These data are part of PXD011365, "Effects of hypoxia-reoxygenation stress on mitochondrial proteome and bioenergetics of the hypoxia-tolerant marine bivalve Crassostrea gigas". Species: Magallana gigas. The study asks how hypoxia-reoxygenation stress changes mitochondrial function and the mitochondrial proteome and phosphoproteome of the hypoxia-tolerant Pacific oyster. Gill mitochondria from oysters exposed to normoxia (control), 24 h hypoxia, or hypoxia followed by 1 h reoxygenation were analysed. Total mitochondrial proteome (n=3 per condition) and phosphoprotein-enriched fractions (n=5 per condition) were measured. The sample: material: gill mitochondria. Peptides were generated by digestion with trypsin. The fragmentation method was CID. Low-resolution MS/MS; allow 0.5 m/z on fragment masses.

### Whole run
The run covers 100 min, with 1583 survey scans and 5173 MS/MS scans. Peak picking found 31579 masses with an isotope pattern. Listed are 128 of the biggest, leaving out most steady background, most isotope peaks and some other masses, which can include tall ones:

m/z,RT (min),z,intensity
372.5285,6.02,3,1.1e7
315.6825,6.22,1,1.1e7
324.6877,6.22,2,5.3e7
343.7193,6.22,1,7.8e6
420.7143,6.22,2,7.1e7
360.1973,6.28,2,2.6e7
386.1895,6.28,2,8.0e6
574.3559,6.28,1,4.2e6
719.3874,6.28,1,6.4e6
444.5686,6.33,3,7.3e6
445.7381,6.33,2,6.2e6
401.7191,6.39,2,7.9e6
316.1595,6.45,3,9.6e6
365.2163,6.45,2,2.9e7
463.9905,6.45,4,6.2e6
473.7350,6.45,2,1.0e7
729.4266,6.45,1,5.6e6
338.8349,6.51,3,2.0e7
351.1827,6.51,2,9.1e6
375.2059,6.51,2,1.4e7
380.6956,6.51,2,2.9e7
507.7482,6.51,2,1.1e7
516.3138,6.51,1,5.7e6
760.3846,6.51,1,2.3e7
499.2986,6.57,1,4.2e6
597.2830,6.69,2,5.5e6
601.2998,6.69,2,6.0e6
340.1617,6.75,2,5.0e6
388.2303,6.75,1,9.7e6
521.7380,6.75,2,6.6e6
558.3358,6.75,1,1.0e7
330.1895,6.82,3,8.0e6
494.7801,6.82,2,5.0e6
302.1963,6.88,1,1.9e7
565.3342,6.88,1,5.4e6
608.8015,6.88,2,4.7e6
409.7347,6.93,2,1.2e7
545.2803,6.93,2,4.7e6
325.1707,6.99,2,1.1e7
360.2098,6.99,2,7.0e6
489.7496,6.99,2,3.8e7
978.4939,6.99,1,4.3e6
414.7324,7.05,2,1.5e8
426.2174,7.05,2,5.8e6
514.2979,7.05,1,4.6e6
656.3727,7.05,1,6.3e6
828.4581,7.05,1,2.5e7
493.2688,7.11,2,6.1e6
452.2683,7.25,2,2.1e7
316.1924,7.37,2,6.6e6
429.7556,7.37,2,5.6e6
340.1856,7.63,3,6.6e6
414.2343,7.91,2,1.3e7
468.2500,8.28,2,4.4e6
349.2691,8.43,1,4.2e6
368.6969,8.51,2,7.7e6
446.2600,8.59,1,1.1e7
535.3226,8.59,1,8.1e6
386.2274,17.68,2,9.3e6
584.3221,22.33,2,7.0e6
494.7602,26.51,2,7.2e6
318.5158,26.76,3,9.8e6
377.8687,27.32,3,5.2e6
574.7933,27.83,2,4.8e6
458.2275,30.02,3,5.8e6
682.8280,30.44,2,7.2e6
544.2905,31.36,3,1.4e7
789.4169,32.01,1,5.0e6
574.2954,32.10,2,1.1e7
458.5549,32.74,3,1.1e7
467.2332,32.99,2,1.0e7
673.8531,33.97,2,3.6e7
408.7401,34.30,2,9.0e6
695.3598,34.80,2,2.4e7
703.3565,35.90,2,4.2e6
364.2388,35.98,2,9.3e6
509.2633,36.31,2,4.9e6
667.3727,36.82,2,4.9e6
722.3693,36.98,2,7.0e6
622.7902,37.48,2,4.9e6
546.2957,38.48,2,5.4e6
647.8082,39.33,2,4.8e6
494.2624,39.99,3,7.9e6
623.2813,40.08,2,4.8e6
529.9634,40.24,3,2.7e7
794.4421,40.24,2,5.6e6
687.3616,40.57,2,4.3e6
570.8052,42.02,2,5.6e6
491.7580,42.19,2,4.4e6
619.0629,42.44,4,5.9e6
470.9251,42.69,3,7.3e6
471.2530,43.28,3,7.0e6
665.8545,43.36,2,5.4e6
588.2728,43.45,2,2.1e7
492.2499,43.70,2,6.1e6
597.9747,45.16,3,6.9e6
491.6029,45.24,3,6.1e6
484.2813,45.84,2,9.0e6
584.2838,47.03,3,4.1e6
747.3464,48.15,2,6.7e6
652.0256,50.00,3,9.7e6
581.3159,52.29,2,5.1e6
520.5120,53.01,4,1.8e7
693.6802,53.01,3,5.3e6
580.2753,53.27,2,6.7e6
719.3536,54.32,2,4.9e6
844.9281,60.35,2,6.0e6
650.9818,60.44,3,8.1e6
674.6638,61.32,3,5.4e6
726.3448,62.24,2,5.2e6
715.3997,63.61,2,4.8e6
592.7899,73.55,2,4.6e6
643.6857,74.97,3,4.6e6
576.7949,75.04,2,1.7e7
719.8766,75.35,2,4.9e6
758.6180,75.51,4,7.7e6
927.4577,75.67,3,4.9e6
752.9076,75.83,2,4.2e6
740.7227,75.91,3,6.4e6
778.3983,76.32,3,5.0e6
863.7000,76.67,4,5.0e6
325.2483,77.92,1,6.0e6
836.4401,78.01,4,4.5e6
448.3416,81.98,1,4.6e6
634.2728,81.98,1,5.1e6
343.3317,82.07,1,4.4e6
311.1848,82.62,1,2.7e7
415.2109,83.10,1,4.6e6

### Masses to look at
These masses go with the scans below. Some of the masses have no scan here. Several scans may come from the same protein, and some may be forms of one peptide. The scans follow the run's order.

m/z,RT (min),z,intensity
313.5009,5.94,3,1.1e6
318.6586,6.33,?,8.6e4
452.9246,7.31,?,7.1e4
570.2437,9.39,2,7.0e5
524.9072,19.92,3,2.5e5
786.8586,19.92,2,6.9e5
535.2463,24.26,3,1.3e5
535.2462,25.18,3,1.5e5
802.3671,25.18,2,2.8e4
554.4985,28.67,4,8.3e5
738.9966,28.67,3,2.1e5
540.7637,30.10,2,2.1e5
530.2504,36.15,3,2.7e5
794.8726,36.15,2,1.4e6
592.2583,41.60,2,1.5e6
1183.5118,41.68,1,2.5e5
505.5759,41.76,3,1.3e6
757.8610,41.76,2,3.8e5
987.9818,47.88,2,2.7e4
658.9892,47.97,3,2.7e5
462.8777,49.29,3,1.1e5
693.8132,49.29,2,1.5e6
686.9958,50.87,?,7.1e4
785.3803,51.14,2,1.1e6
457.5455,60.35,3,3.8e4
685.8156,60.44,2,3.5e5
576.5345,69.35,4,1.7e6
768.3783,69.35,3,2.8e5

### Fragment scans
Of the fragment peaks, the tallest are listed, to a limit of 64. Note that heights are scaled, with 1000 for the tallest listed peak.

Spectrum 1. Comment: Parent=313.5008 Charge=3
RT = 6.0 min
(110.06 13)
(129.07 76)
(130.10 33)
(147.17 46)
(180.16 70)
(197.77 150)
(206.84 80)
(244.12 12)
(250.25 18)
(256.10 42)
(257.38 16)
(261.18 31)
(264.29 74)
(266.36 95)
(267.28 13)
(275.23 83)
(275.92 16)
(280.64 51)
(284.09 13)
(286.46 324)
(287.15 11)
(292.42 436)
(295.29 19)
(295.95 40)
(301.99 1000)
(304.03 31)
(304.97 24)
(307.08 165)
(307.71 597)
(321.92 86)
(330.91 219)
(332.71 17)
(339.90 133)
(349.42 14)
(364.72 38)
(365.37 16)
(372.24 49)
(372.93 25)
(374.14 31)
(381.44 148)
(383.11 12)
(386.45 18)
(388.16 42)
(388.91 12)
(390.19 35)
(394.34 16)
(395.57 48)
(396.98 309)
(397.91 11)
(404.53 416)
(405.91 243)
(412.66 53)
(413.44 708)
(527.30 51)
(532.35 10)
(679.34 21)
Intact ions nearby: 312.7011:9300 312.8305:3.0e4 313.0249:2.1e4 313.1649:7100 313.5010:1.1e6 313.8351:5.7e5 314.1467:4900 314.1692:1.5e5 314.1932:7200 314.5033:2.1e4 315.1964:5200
Fragment matches: 147.17 [y1]; 206.84 [y3 2+]; 339.90 [y5 2+]; 413.44 [y6 2+]; 261.18 [b2]; 390.19 [b3]; 527.30 [b4]; 264.29 [b4 2+]; 396.98 [b6 2+]; 330.91 [y5-H2O 2+]; 372.24 [b3-H2O]; 275.23 [y2 or y4 2+]; 307.71 [prec-H2O 3+]
Putative peptide: IM(+15.99)EHHKK (0.99)
Protein: Calcium-transporting ATPase (A0A8W8LZZ6, Magallana gigas)

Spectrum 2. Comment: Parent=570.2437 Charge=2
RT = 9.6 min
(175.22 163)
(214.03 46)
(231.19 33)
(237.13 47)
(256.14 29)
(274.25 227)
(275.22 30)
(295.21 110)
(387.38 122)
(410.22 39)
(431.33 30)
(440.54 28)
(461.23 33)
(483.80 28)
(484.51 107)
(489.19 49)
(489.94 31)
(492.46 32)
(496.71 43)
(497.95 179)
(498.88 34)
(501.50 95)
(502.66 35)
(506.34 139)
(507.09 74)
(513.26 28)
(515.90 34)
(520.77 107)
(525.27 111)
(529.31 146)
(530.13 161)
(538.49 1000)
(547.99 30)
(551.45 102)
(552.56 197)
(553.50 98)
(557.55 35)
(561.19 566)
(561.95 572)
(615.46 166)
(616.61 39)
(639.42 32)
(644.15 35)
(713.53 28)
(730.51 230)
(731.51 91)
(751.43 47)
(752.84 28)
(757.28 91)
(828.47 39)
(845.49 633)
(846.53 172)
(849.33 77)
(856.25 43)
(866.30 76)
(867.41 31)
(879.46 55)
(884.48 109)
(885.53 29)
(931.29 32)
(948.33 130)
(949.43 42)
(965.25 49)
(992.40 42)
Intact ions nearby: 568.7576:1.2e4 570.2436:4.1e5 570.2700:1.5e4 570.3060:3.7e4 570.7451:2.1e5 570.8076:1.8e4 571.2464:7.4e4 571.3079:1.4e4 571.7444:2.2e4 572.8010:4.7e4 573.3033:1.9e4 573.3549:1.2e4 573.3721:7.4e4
Fragment matches: 175.22 [y1]; 274.25 [y2]; 387.38 [y3]; 501.50 [y4]; 615.46 [y5]; 730.51 [y6]; 845.49 [y7]; 295.21 [b2]; 410.22 [b3]; 525.27 [b4]; 639.42 [b5]; 866.30 [b7]; 713.53 [y6-NH3]; 828.47 [y7-NH3]; 849.33 [b7-NH3]; 561.19 [prec-H2O 2+]; 502.66 [y4 M+1]; 616.61 [y5 M+1]; 731.51 [y6 M+1]; 846.53 [y7 M+1]; 867.41 [b7 M+1]
Putative peptide: M(+15.99)M(+15.99)DDNNLVR (0.99)
Protein: Calcium-transporting ATPase (A0A8W8LZZ6, Magallana gigas)

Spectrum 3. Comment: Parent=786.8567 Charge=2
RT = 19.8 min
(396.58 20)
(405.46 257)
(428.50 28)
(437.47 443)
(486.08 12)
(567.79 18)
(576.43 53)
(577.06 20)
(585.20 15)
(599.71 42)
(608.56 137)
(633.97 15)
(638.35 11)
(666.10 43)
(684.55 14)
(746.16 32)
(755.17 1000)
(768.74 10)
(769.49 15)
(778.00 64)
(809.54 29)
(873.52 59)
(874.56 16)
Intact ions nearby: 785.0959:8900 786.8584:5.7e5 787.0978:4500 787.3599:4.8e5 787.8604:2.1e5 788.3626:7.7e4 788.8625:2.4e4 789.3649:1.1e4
Fragment matches: 873.52 [y8]; 437.47 [y8 2+]; 608.56 [y11 2+]; 666.10 [y12 2+]; 778.00 [prec-H2O 2+]; 874.56 [y8 M+1]
Putative peptide: (+42.01)-AEDQVDGPGM(+15.99)SRPR (0.90)
Protein: Calcium-transporting ATPase (A0A8W8LZZ6, Magallana gigas)

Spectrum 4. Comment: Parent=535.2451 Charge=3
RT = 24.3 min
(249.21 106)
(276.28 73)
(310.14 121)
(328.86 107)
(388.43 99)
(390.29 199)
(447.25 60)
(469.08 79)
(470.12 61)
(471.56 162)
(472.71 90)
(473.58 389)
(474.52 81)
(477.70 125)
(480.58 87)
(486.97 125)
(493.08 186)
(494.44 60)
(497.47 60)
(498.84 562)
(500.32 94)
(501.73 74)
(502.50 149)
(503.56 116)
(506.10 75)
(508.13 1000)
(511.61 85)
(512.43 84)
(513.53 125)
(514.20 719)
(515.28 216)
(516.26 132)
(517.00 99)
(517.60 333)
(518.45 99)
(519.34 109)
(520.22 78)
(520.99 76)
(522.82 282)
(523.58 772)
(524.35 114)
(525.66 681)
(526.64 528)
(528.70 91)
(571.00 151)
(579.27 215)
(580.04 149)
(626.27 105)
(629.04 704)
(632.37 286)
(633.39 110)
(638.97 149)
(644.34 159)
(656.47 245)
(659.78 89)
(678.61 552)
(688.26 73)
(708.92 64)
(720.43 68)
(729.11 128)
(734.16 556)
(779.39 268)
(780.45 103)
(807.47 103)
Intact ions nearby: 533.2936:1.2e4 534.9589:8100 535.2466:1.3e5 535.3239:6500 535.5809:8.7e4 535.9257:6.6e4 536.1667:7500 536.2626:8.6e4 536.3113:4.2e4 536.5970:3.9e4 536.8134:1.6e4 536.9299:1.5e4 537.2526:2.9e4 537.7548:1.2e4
Fragment matches: 310.14 [y2]; 632.37 [y6]; 779.39 [y7]; 390.29 [y7 2+]; 629.04 [y11 2+]; 678.61 [y12 2+]; 249.21 [b2]; 486.97 [b8 2+]; 644.34 [b6-H2O]; 579.27 [y10 2+ or b11 2+]; 633.39 [y6 M+1]; 780.45 [y7 M+1]
Putative peptide: M(+15.99)TVVQSYM(+15.99)GGAHYK (0.99)
Protein: Calcium-transporting ATPase (A0A8W8LZZ6, Magallana gigas)

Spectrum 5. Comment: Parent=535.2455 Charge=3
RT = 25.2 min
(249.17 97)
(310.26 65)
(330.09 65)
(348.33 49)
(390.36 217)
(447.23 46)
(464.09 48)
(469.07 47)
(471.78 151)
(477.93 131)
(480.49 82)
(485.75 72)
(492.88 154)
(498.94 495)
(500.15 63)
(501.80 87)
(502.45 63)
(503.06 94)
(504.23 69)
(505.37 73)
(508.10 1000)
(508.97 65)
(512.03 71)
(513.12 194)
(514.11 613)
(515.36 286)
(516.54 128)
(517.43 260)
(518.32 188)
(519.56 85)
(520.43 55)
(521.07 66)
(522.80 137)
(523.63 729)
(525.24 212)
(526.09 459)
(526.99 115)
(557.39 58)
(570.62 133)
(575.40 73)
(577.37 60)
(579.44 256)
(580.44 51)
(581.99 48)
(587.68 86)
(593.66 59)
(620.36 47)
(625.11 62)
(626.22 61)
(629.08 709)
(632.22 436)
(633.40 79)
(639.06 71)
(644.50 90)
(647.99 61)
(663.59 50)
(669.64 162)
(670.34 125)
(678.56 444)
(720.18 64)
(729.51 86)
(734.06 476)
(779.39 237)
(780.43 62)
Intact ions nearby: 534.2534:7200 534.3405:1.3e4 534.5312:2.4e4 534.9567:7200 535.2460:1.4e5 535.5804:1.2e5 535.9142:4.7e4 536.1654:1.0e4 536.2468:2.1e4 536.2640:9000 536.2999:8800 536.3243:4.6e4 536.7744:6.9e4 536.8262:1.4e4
Same precursor as scan 4. The peaks in common include that scan's b2, y2, y6, y7, y7 2+, y11 2+ and y12 2+.
Fragment matches: 310.26 [y2]; 632.22 [y6]; 779.39 [y7]; 390.36 [y7 2+]; 471.78 [y8 2+]; 629.08 [y11 2+]; 678.56 [y12 2+]; 249.17 [b2]; 348.33 [b3]; 647.99 [b12 2+]; 477.93 [b8-H2O 2+]; 515.36 [y9 2+ or b9 2+]; 579.44 [y10 2+ or b11 2+]; 633.40 [y6 M+1]; 780.43 [y7 M+1]
Putative peptide: M(+15.99)TVVQSYM(+15.99)GGAHYK (0.99)
Protein: Calcium-transporting ATPase (A0A8W8LZZ6, Magallana gigas)

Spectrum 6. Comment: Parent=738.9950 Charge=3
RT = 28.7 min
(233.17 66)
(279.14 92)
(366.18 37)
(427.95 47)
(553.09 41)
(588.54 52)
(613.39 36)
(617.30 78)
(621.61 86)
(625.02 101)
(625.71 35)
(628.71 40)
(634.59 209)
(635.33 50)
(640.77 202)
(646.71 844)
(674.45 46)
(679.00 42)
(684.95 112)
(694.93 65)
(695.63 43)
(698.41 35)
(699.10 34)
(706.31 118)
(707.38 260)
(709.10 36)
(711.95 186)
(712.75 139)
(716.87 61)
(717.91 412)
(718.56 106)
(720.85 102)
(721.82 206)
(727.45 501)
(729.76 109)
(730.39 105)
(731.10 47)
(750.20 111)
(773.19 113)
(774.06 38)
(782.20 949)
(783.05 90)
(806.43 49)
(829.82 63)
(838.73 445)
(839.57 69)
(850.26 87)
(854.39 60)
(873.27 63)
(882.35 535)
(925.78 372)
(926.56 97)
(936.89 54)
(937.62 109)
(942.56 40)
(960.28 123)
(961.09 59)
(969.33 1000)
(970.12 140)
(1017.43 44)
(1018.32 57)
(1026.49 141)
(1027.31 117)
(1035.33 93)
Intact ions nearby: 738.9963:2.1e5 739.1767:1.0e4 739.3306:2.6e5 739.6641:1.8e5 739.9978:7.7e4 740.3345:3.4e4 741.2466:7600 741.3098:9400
Fragment matches: 854.39 [y7]; 427.95 [y7 2+]; 621.61 [y10 2+]; 694.93 [y11 2+]; 782.20 [y13 2+]; 838.73 [y14 2+]; 882.35 [y15 2+]; 925.78 [y16 2+]; 969.33 [y17 2+]; 646.71 [y17 3+]; 279.14 [b2]; 366.18 [b3]; 750.20 [b13 2+]; 850.26 [b15 2+]; 1035.33 [b18 2+]; 635.33 [b6-H2O]
Putative peptide: YDSSSISSM(+15.99)HSYHSLQNQK (0.99)
Protein: Calcium-transporting ATPase (A0A8W8LZZ6, Magallana gigas)

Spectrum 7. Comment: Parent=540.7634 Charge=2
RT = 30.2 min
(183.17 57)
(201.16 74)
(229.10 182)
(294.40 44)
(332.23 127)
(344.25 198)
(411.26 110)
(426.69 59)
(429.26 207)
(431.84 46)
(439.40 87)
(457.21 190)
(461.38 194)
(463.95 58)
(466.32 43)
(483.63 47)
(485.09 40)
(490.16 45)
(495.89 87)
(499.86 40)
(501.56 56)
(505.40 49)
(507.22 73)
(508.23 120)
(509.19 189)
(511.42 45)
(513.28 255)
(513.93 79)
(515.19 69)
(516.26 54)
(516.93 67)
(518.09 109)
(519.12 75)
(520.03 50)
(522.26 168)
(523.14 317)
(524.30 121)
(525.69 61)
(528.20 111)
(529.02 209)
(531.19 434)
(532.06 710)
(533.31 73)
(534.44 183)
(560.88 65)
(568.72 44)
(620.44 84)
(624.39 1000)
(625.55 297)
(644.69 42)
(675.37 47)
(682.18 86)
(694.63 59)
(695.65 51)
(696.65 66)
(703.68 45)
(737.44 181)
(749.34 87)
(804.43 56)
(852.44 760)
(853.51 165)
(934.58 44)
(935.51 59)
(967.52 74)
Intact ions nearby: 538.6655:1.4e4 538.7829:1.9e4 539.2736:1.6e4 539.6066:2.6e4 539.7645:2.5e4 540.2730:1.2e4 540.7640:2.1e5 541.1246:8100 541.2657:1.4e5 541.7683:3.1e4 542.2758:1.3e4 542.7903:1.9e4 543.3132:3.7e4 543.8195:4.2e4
Fragment matches: 332.23 [y3]; 461.38 [y4]; 624.39 [y5]; 737.44 [y6]; 852.44 [y7]; 967.52 [y8]; 229.10 [b2]; 344.25 [b3]; 457.21 [b4]; 620.44 [b5]; 749.34 [b6]; 934.58 [b8]; 439.40 [b4-H2O]; 201.16 [a2]; 429.26 [a4]; 532.06 [prec-H2O 2+]; 625.55 [y5 M+1]; 853.51 [y7 M+1]
Putative peptide: LDDIYEGQK (0.99)
Protein: Large ribosomal subunit protein uL18 (CGI_10027192, K1RPF7, Magallana gigas)

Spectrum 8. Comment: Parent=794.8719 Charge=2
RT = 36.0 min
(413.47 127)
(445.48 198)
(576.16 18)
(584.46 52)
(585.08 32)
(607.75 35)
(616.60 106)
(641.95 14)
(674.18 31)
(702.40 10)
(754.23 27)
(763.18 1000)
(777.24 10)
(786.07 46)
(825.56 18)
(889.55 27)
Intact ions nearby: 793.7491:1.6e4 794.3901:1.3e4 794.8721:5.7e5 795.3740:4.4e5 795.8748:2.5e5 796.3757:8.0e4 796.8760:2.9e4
Fragment matches: 889.55 [y8]; 445.48 [y8 2+]; 616.60 [y11 2+]; 674.18 [y12 2+]; 585.08 [b5]; 786.07 [prec-H2O 2+]
Putative peptide: (+42.01)-AEDQVDGLGM(+15.99)SRPR (0.90)
Protein: a variant or close relative of Calcium-transporting ATPase (A0A8W8LZZ6, Magallana gigas)

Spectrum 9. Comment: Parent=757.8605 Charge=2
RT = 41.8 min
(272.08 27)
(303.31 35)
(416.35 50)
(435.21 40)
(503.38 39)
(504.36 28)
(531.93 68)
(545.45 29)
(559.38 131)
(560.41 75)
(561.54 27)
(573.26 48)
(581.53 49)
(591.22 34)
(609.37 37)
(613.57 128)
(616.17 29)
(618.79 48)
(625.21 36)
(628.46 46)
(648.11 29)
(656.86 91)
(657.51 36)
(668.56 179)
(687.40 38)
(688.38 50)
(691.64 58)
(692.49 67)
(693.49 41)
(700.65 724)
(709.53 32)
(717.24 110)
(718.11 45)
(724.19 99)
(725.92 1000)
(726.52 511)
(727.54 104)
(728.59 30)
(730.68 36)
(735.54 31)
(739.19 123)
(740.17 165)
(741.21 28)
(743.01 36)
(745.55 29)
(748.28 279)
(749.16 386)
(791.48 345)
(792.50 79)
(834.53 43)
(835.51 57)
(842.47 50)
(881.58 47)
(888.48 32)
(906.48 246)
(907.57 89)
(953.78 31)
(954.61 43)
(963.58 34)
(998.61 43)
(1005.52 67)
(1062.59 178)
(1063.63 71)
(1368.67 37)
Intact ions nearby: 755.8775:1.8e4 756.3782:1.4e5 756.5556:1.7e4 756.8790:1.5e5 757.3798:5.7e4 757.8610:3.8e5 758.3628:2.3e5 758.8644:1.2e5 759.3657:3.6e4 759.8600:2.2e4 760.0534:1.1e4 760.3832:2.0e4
Fragment matches: 303.31 [y2]; 416.35 [y3]; 545.45 [y4]; 692.49 [y5]; 791.48 [y6]; 906.48 [y7]; 1005.52 [y8]; 503.38 [y8 2+]; 1062.59 [y9]; 531.93 [y9 2+]; 613.57 [y10 2+]; 656.86 [y11 2+]; 700.65 [y12 2+]; 609.37 [b6]; 724.19 [b7]; 1368.67 [b12]; 888.48 [y7-H2O]; 272.08 [b3-H2O]; 435.21 [b4-H2O]; 591.22 [b6-H2O]; 749.16 [prec-H2O 2+]; 792.50 [y6 M+1]; 907.57 [y7 M+1]; 1063.63 [y9 M+1]
Putative peptide: DSSYGVDVM(+15.99)ELRK (0.99)
Protein: Calcium-transporting ATPase (A0A8W8LZZ6, Magallana gigas)

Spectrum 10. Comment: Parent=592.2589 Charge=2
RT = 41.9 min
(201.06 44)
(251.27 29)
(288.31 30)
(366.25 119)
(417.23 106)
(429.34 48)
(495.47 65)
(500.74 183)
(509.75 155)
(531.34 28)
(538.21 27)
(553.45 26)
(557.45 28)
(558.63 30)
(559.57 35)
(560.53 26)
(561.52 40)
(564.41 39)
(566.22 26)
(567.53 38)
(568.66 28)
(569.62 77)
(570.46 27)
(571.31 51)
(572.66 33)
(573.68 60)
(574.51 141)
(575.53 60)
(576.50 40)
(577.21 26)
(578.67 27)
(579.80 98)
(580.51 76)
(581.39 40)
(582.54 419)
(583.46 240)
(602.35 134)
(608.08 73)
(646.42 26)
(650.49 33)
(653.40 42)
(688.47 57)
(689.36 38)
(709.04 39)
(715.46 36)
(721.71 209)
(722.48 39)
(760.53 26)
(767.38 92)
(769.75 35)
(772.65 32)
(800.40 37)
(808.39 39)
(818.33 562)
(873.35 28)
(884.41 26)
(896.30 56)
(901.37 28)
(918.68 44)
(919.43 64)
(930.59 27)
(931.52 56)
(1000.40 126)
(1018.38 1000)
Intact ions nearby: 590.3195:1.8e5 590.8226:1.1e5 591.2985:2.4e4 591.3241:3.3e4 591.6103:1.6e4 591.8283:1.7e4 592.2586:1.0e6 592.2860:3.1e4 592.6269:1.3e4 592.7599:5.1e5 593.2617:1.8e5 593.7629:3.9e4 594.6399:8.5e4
Fragment matches: 366.25 [y3]; 653.40 [y6]; 767.38 [y8]; 288.31 [b3]; 417.23 [b4]; 531.34 [b6]; 602.35 [b7]; 689.36 [b8]; 818.33 [b9]; 919.43 [b10]; 1018.38 [b11]; 564.41 [y5-H2O]; 800.40 [b9-H2O]; 901.37 [b10-H2O]; 1000.40 [b11-H2O]
Putative peptide: SAEEGGASETVF (0.99)
Protein: Calcium-transporting ATPase (A0A8W8LZZ6, Magallana gigas)

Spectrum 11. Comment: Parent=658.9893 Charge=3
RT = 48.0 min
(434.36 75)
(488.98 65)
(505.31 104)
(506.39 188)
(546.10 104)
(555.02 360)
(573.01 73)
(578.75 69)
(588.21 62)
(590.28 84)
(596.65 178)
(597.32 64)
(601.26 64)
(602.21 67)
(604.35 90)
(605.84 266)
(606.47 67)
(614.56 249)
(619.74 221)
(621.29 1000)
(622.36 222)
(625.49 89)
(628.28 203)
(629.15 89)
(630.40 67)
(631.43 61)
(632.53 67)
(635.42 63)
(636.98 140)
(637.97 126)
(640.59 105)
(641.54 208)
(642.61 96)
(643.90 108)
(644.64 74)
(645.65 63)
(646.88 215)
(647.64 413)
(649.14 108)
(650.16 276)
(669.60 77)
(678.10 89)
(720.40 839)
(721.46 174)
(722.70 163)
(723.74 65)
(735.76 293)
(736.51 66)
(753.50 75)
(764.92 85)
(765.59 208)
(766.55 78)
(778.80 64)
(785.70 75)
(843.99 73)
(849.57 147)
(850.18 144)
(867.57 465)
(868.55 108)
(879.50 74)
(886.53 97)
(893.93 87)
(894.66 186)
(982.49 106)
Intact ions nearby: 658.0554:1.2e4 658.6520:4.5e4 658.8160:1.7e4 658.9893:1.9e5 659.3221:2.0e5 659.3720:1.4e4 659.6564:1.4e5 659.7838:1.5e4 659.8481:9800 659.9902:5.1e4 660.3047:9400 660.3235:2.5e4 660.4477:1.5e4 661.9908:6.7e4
Fragment matches: 506.39 [y5]; 621.29 [y6]; 720.40 [y7]; 867.57 [y8]; 434.36 [y8 2+]; 982.49 [y9]; 605.84 [y11 2+]; 785.70 [y14 2+]; 505.31 [b4]; 765.59 [b6]; 879.50 [b7]; 555.02 [b9 2+]; 678.10 [b11 2+]; 886.53 [b15 2+]; 604.35 [y6-NH3]; 635.42 [b5-NH3]; 735.76 [b12 2+ or y13 2+]; 849.57 [y15 2+ or y8-H2O]; 622.36 [y6 M+1]; 721.46 [y7 M+1]; 766.55 [b6 M+1]; 868.55 [y8 M+1]
Putative peptide: YNKVFINNDFVDSQSGK (0.99)
Protein: aldehyde dehydrogenase (NAD(+)) (CGI_10012671, K1QNT7, Magallana gigas)

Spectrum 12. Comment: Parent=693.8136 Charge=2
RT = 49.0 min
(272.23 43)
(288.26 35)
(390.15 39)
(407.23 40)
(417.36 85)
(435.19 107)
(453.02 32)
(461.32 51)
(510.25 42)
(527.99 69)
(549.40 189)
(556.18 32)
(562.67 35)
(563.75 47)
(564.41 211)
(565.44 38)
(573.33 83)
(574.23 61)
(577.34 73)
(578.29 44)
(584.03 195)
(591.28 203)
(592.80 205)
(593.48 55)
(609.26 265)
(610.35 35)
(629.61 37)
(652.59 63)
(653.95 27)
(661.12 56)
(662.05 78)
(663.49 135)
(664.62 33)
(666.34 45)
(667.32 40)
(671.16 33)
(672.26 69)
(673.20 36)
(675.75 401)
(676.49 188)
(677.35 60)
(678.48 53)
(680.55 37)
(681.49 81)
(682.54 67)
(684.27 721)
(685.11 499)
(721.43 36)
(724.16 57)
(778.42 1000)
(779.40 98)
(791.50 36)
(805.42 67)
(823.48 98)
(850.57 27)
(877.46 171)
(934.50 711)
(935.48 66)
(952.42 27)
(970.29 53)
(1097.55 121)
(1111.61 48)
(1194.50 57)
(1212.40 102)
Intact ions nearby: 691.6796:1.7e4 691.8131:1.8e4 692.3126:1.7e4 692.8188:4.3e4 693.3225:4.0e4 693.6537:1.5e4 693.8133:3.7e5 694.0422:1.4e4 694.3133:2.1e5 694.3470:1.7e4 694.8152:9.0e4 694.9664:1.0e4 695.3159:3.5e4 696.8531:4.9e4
Compared with scan 9, the neutral mass is about 128.09 Da lighter. The peaks in common include that scan's b6. Shifted by that mass: scan 9's y3 to 288.26 (y2 here), y4 to 417.36 (y3 here), y5 to 564.41 (y4 here), y6 to 663.49 (y5 here), y7 to 778.42 (y6 here).
Fragment matches: 288.26 [y2]; 417.36 [y3]; 564.41 [y4]; 663.49 [y5]; 778.42 [y6]; 877.46 [y7]; 934.50 [y8]; 1097.55 [y9]; 549.40 [y9 2+]; 592.80 [y10 2+]; 510.25 [b5]; 609.26 [b6]; 823.48 [b8]; 970.29 [b9]; 1212.40 [b11]; 584.03 [y10-H2O 2+]; 272.23 [b3-H2O]; 435.19 [b4-H2O]; 591.28 [b6-H2O]; 805.42 [b8-H2O]; 952.42 [b9-H2O]; 1194.50 [b11-H2O]; 565.44 [y4 M+1]; 610.35 [b6 M+1]; 664.62 [y5 M+1]; 779.40 [y6 M+1]; 935.48 [y8 M+1]
Putative peptide: DSSYGVDVM(+15.99)ELR (0.99)
Protein: Calcium-transporting ATPase (A0A8W8LZZ6, Magallana gigas)

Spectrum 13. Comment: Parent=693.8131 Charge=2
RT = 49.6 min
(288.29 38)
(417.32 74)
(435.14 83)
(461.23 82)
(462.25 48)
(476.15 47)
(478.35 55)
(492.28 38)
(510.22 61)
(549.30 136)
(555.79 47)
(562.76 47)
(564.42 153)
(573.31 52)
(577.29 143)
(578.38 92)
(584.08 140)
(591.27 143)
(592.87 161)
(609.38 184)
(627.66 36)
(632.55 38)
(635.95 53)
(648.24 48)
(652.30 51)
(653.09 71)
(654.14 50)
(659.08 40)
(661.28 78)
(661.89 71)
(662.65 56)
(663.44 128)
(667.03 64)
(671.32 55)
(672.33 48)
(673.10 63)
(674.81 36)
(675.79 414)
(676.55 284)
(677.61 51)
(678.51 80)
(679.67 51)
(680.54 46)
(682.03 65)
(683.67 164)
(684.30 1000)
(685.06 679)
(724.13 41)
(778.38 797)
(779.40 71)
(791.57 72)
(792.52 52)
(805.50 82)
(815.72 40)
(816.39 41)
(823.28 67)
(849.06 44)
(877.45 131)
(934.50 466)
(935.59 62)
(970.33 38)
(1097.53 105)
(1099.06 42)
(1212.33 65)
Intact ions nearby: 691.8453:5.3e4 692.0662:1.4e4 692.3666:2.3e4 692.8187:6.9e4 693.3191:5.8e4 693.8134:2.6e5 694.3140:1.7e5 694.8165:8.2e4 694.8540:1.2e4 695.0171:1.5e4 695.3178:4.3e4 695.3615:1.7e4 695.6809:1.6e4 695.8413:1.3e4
Same precursor as scan 12. The peaks in common include that scan's y4, y5, y6, y7, y8, y9, y9 2+ and y10 2+.
Fragment matches: 288.29 [y2]; 417.32 [y3]; 564.42 [y4]; 663.44 [y5]; 778.38 [y6]; 877.45 [y7]; 934.50 [y8]; 1097.53 [y9]; 549.30 [y9 2+]; 592.87 [y10 2+]; 510.22 [b5]; 609.38 [b6]; 823.28 [b8]; 970.33 [b9]; 435.14 [b4-H2O]; 492.28 [b5-H2O]; 591.27 [b6-H2O]; 805.50 [b8-H2O]; 779.40 [y6 M+1]; 935.59 [y8 M+1]
Putative peptide: DSSYGVDVM(+15.99)ELR (0.99)
Protein: Calcium-transporting ATPase (A0A8W8LZZ6, Magallana gigas)

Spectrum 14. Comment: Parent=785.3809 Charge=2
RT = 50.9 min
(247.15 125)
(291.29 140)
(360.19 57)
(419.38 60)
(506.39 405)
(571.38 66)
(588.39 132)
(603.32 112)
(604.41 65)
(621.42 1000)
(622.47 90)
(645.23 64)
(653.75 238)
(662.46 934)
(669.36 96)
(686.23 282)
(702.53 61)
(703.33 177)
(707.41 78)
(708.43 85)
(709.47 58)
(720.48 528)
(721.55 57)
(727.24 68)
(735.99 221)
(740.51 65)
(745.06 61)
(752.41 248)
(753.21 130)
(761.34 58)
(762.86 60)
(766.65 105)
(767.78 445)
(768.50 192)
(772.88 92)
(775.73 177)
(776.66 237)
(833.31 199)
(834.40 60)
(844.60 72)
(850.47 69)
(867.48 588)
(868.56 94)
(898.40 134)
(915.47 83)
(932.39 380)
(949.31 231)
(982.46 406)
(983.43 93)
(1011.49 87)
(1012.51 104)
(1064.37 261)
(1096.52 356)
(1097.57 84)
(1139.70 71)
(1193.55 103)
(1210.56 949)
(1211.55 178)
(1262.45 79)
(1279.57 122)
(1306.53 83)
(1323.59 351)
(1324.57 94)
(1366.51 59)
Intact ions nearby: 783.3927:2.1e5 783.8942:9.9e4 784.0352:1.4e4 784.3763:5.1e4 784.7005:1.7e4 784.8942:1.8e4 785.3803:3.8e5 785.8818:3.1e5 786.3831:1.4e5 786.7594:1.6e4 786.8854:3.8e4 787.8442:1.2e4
Against scan 11, this peptide measures about 405.20 Da lighter. Recurring here: that scan's y5, y6, y7, y8 and y9. Moved by the same mass: that scan's b6 to 360.19 (b3 here).
Fragment matches: 291.29 [y3]; 419.38 [y4]; 506.39 [y5]; 621.42 [y6]; 720.48 [y7]; 867.48 [y8]; 982.46 [y9]; 1096.52 [y10]; 1210.56 [y11]; 1323.59 [y12]; 662.46 [y12 2+]; 735.99 [y13 2+]; 247.15 [b2]; 360.19 [b3]; 588.39 [b5]; 703.33 [b6]; 949.31 [b8]; 1064.37 [b9]; 1279.57 [b11]; 1366.51 [b12]; 603.32 [y6-H2O]; 702.53 [y7-H2O]; 1193.55 [y11-NH3]; 1306.53 [y12-NH3]; 571.38 [b5-NH3]; 686.23 [b6-NH3]; 833.31 [b7-NH3]; 932.39 [b8-NH3]; 1262.45 [b11-NH3]; 776.66 [prec-H2O 2+]; 622.47 [y6 M+1]; 721.55 [y7 M+1]; 834.40 [b7-NH3 M+1]; 868.56 [y8 M+1]; 983.43 [y9 M+1]; 1097.57 [y10 M+1]; 1211.55 [y11 M+1]; 1324.57 [y12 M+1]
Putative peptide: VFINNDFVDSQSGK (0.99)
Protein: aldehyde dehydrogenase (NAD(+)) (CGI_10012671, K1QNT7, Magallana gigas)

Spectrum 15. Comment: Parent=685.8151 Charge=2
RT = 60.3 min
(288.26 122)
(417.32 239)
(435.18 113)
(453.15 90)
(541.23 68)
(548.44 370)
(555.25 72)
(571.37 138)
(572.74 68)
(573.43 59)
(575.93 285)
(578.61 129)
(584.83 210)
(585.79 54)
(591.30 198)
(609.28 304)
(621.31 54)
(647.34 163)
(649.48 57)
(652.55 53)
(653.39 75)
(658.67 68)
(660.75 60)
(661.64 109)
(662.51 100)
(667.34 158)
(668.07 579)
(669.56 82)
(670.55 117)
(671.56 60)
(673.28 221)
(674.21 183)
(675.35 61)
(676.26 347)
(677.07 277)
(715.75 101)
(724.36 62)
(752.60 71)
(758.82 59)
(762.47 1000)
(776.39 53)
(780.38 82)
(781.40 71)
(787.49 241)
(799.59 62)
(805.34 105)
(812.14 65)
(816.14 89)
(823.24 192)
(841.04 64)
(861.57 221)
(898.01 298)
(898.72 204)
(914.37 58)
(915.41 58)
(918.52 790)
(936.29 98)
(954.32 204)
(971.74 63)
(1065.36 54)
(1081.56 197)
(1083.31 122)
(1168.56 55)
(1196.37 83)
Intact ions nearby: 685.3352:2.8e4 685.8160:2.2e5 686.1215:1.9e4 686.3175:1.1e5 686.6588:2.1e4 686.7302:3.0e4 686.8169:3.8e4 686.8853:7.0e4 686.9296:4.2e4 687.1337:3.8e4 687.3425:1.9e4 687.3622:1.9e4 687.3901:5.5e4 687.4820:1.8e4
Against scan 13, the neutral mass is about 16.00 Da lighter. Shared peaks include scan 13's b6, b8, y2 and y3. Moved by the same mass: that scan's b9 to 954.32, y4 to 548.44, y5 to 647.34, y6 to 762.47, y7 to 861.57.
Fragment matches: 288.26 [y2]; 417.32 [y3]; 548.44 [y4]; 647.34 [y5]; 762.47 [y6]; 861.57 [y7]; 918.52 [y8]; 1081.56 [y9]; 541.23 [y9 2+]; 584.83 [y10 2+]; 453.15 [b4]; 609.28 [b6]; 724.36 [b7]; 823.24 [b8]; 954.32 [b9]; 1083.31 [b10]; 1196.37 [b11]; 435.18 [b4-H2O]; 591.30 [b6-H2O]; 805.34 [b8-H2O]; 936.29 [b9-H2O]; 1065.36 [b10-H2O]
Putative peptide: DSSYGVDVMELR (0.99)
Protein: Calcium-transporting ATPase (A0A8W8LZZ6, Magallana gigas)

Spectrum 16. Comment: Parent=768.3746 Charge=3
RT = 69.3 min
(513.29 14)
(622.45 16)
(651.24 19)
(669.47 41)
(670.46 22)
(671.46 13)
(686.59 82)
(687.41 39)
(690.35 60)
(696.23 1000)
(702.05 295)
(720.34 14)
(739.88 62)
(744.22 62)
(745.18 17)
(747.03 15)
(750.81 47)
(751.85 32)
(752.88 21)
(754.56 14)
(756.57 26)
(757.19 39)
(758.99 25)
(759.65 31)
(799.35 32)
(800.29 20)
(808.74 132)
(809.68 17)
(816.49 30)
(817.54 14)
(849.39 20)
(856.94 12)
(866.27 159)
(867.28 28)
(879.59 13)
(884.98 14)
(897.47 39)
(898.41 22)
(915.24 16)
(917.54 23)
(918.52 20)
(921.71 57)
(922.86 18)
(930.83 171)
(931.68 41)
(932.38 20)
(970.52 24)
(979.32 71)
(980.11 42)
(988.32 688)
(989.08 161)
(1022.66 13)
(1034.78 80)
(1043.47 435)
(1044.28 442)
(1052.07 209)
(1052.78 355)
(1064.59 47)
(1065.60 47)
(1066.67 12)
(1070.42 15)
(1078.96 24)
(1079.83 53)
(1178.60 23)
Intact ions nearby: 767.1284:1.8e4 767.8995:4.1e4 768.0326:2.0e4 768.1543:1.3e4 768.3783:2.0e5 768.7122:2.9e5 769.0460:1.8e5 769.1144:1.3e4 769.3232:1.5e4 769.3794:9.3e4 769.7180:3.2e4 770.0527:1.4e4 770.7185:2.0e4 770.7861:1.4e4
Fragment matches: 897.47 [y7]; 686.59 [y11 2+]; 808.74 [y13 2+]; 866.27 [y14 2+]; 930.83 [y15 2+]; 988.32 [y16 2+]; 1052.07 [y17 2+]; 702.05 [y17 3+]; 932.38 [b8]; 898.41 [y7 M+1]
Putative peptide: SLQDEDEDAFKKQFSQFIK (0.99)
Protein: Large ribosomal subunit protein uL18 (CGI_10027192, K1RPF7, Magallana gigas)

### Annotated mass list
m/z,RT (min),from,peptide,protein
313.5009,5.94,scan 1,IM(+15.99)EHHKK,Calcium-transporting ATPase (A0A8W8LZZ6)
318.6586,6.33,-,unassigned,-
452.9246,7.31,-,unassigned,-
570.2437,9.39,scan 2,M(+15.99)M(+15.99)DDNNLVR,Calcium-transporting ATPase (A0A8W8LZZ6)
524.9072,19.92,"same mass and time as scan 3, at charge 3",(+42.01)-AEDQVDGPGM(+15.99)SRPR,Calcium-transporting ATPase (A0A8W8LZZ6)
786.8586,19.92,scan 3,(+42.01)-AEDQVDGPGM(+15.99)SRPR,Calcium-transporting ATPase (A0A8W8LZZ6)
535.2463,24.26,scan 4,M(+15.99)TVVQSYM(+15.99)GGAHYK,Calcium-transporting ATPase (A0A8W8LZZ6)
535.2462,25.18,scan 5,M(+15.99)TVVQSYM(+15.99)GGAHYK,Calcium-transporting ATPase (A0A8W8LZZ6)
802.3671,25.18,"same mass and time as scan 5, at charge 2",M(+15.99)TVVQSYM(+15.99)GGAHYK,Calcium-transporting ATPase (A0A8W8LZZ6)
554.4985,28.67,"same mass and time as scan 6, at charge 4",YDSSSISSM(+15.99)HSYHSLQNQK,Calcium-transporting ATPase (A0A8W8LZZ6)
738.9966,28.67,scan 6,YDSSSISSM(+15.99)HSYHSLQNQK,Calcium-transporting ATPase (A0A8W8LZZ6)
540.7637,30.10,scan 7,LDDIYEGQK,Large ribosomal subunit protein uL18 (K1RPF7)
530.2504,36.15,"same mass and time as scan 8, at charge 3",(+42.01)-AEDQVDGLGM(+15.99)SRPR,a variant or close relative of Calcium-transporting ATPase (A0A8W8LZZ6)
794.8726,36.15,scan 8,(+42.01)-AEDQVDGLGM(+15.99)SRPR,a variant or close relative of Calcium-transporting ATPase (A0A8W8LZZ6)
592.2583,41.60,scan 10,SAEEGGASETVF,Calcium-transporting ATPase (A0A8W8LZZ6)
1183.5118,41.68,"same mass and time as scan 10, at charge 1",SAEEGGASETVF,Calcium-transporting ATPase (A0A8W8LZZ6)
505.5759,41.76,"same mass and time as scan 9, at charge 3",DSSYGVDVM(+15.99)ELRK,Calcium-transporting ATPase (A0A8W8LZZ6)
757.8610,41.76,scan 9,DSSYGVDVM(+15.99)ELRK,Calcium-transporting ATPase (A0A8W8LZZ6)
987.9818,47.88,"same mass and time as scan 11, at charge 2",YNKVFINNDFVDSQSGK,aldehyde dehydrogenase (NAD(+)) (K1QNT7)
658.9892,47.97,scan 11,YNKVFINNDFVDSQSGK,aldehyde dehydrogenase (NAD(+)) (K1QNT7)
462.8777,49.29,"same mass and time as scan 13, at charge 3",DSSYGVDVM(+15.99)ELR,Calcium-transporting ATPase (A0A8W8LZZ6)
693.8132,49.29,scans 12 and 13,DSSYGVDVM(+15.99)ELR,Calcium-transporting ATPase (A0A8W8LZZ6)
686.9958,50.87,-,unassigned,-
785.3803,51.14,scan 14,VFINNDFVDSQSGK,aldehyde dehydrogenase (NAD(+)) (K1QNT7)
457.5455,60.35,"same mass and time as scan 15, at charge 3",DSSYGVDVMELR,Calcium-transporting ATPase (A0A8W8LZZ6)
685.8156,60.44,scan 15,DSSYGVDVMELR,Calcium-transporting ATPase (A0A8W8LZZ6)
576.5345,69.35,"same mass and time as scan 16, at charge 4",SLQDEDEDAFKKQFSQFIK,Large ribosomal subunit protein uL18 (K1RPF7)
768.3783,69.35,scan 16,SLQDEDEDAFKKQFSQFIK,Large ribosomal subunit protein uL18 (K1RPF7)

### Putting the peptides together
- Scans 1, 2, 3, 4, 5, 6, 8, 9, 10, 12, 13 and 15: 9 peptides of Calcium-transporting ATPase (A0A8W8LZZ6, Magallana gigas) or of its close relatives.
- Scans 7 and 16: 2 peptides of Large ribosomal subunit protein uL18 (CGI_10027192, K1RPF7, Magallana gigas). These scans cover residues 124-132 and 420-438 of its 508 residues.
- Scans 11 and 14: 2 peptides of aldehyde dehydrogenase (NAD(+)) (CGI_10012671, K1QNT7, Magallana gigas). These scans cover residues 38-54 of its 519 residues.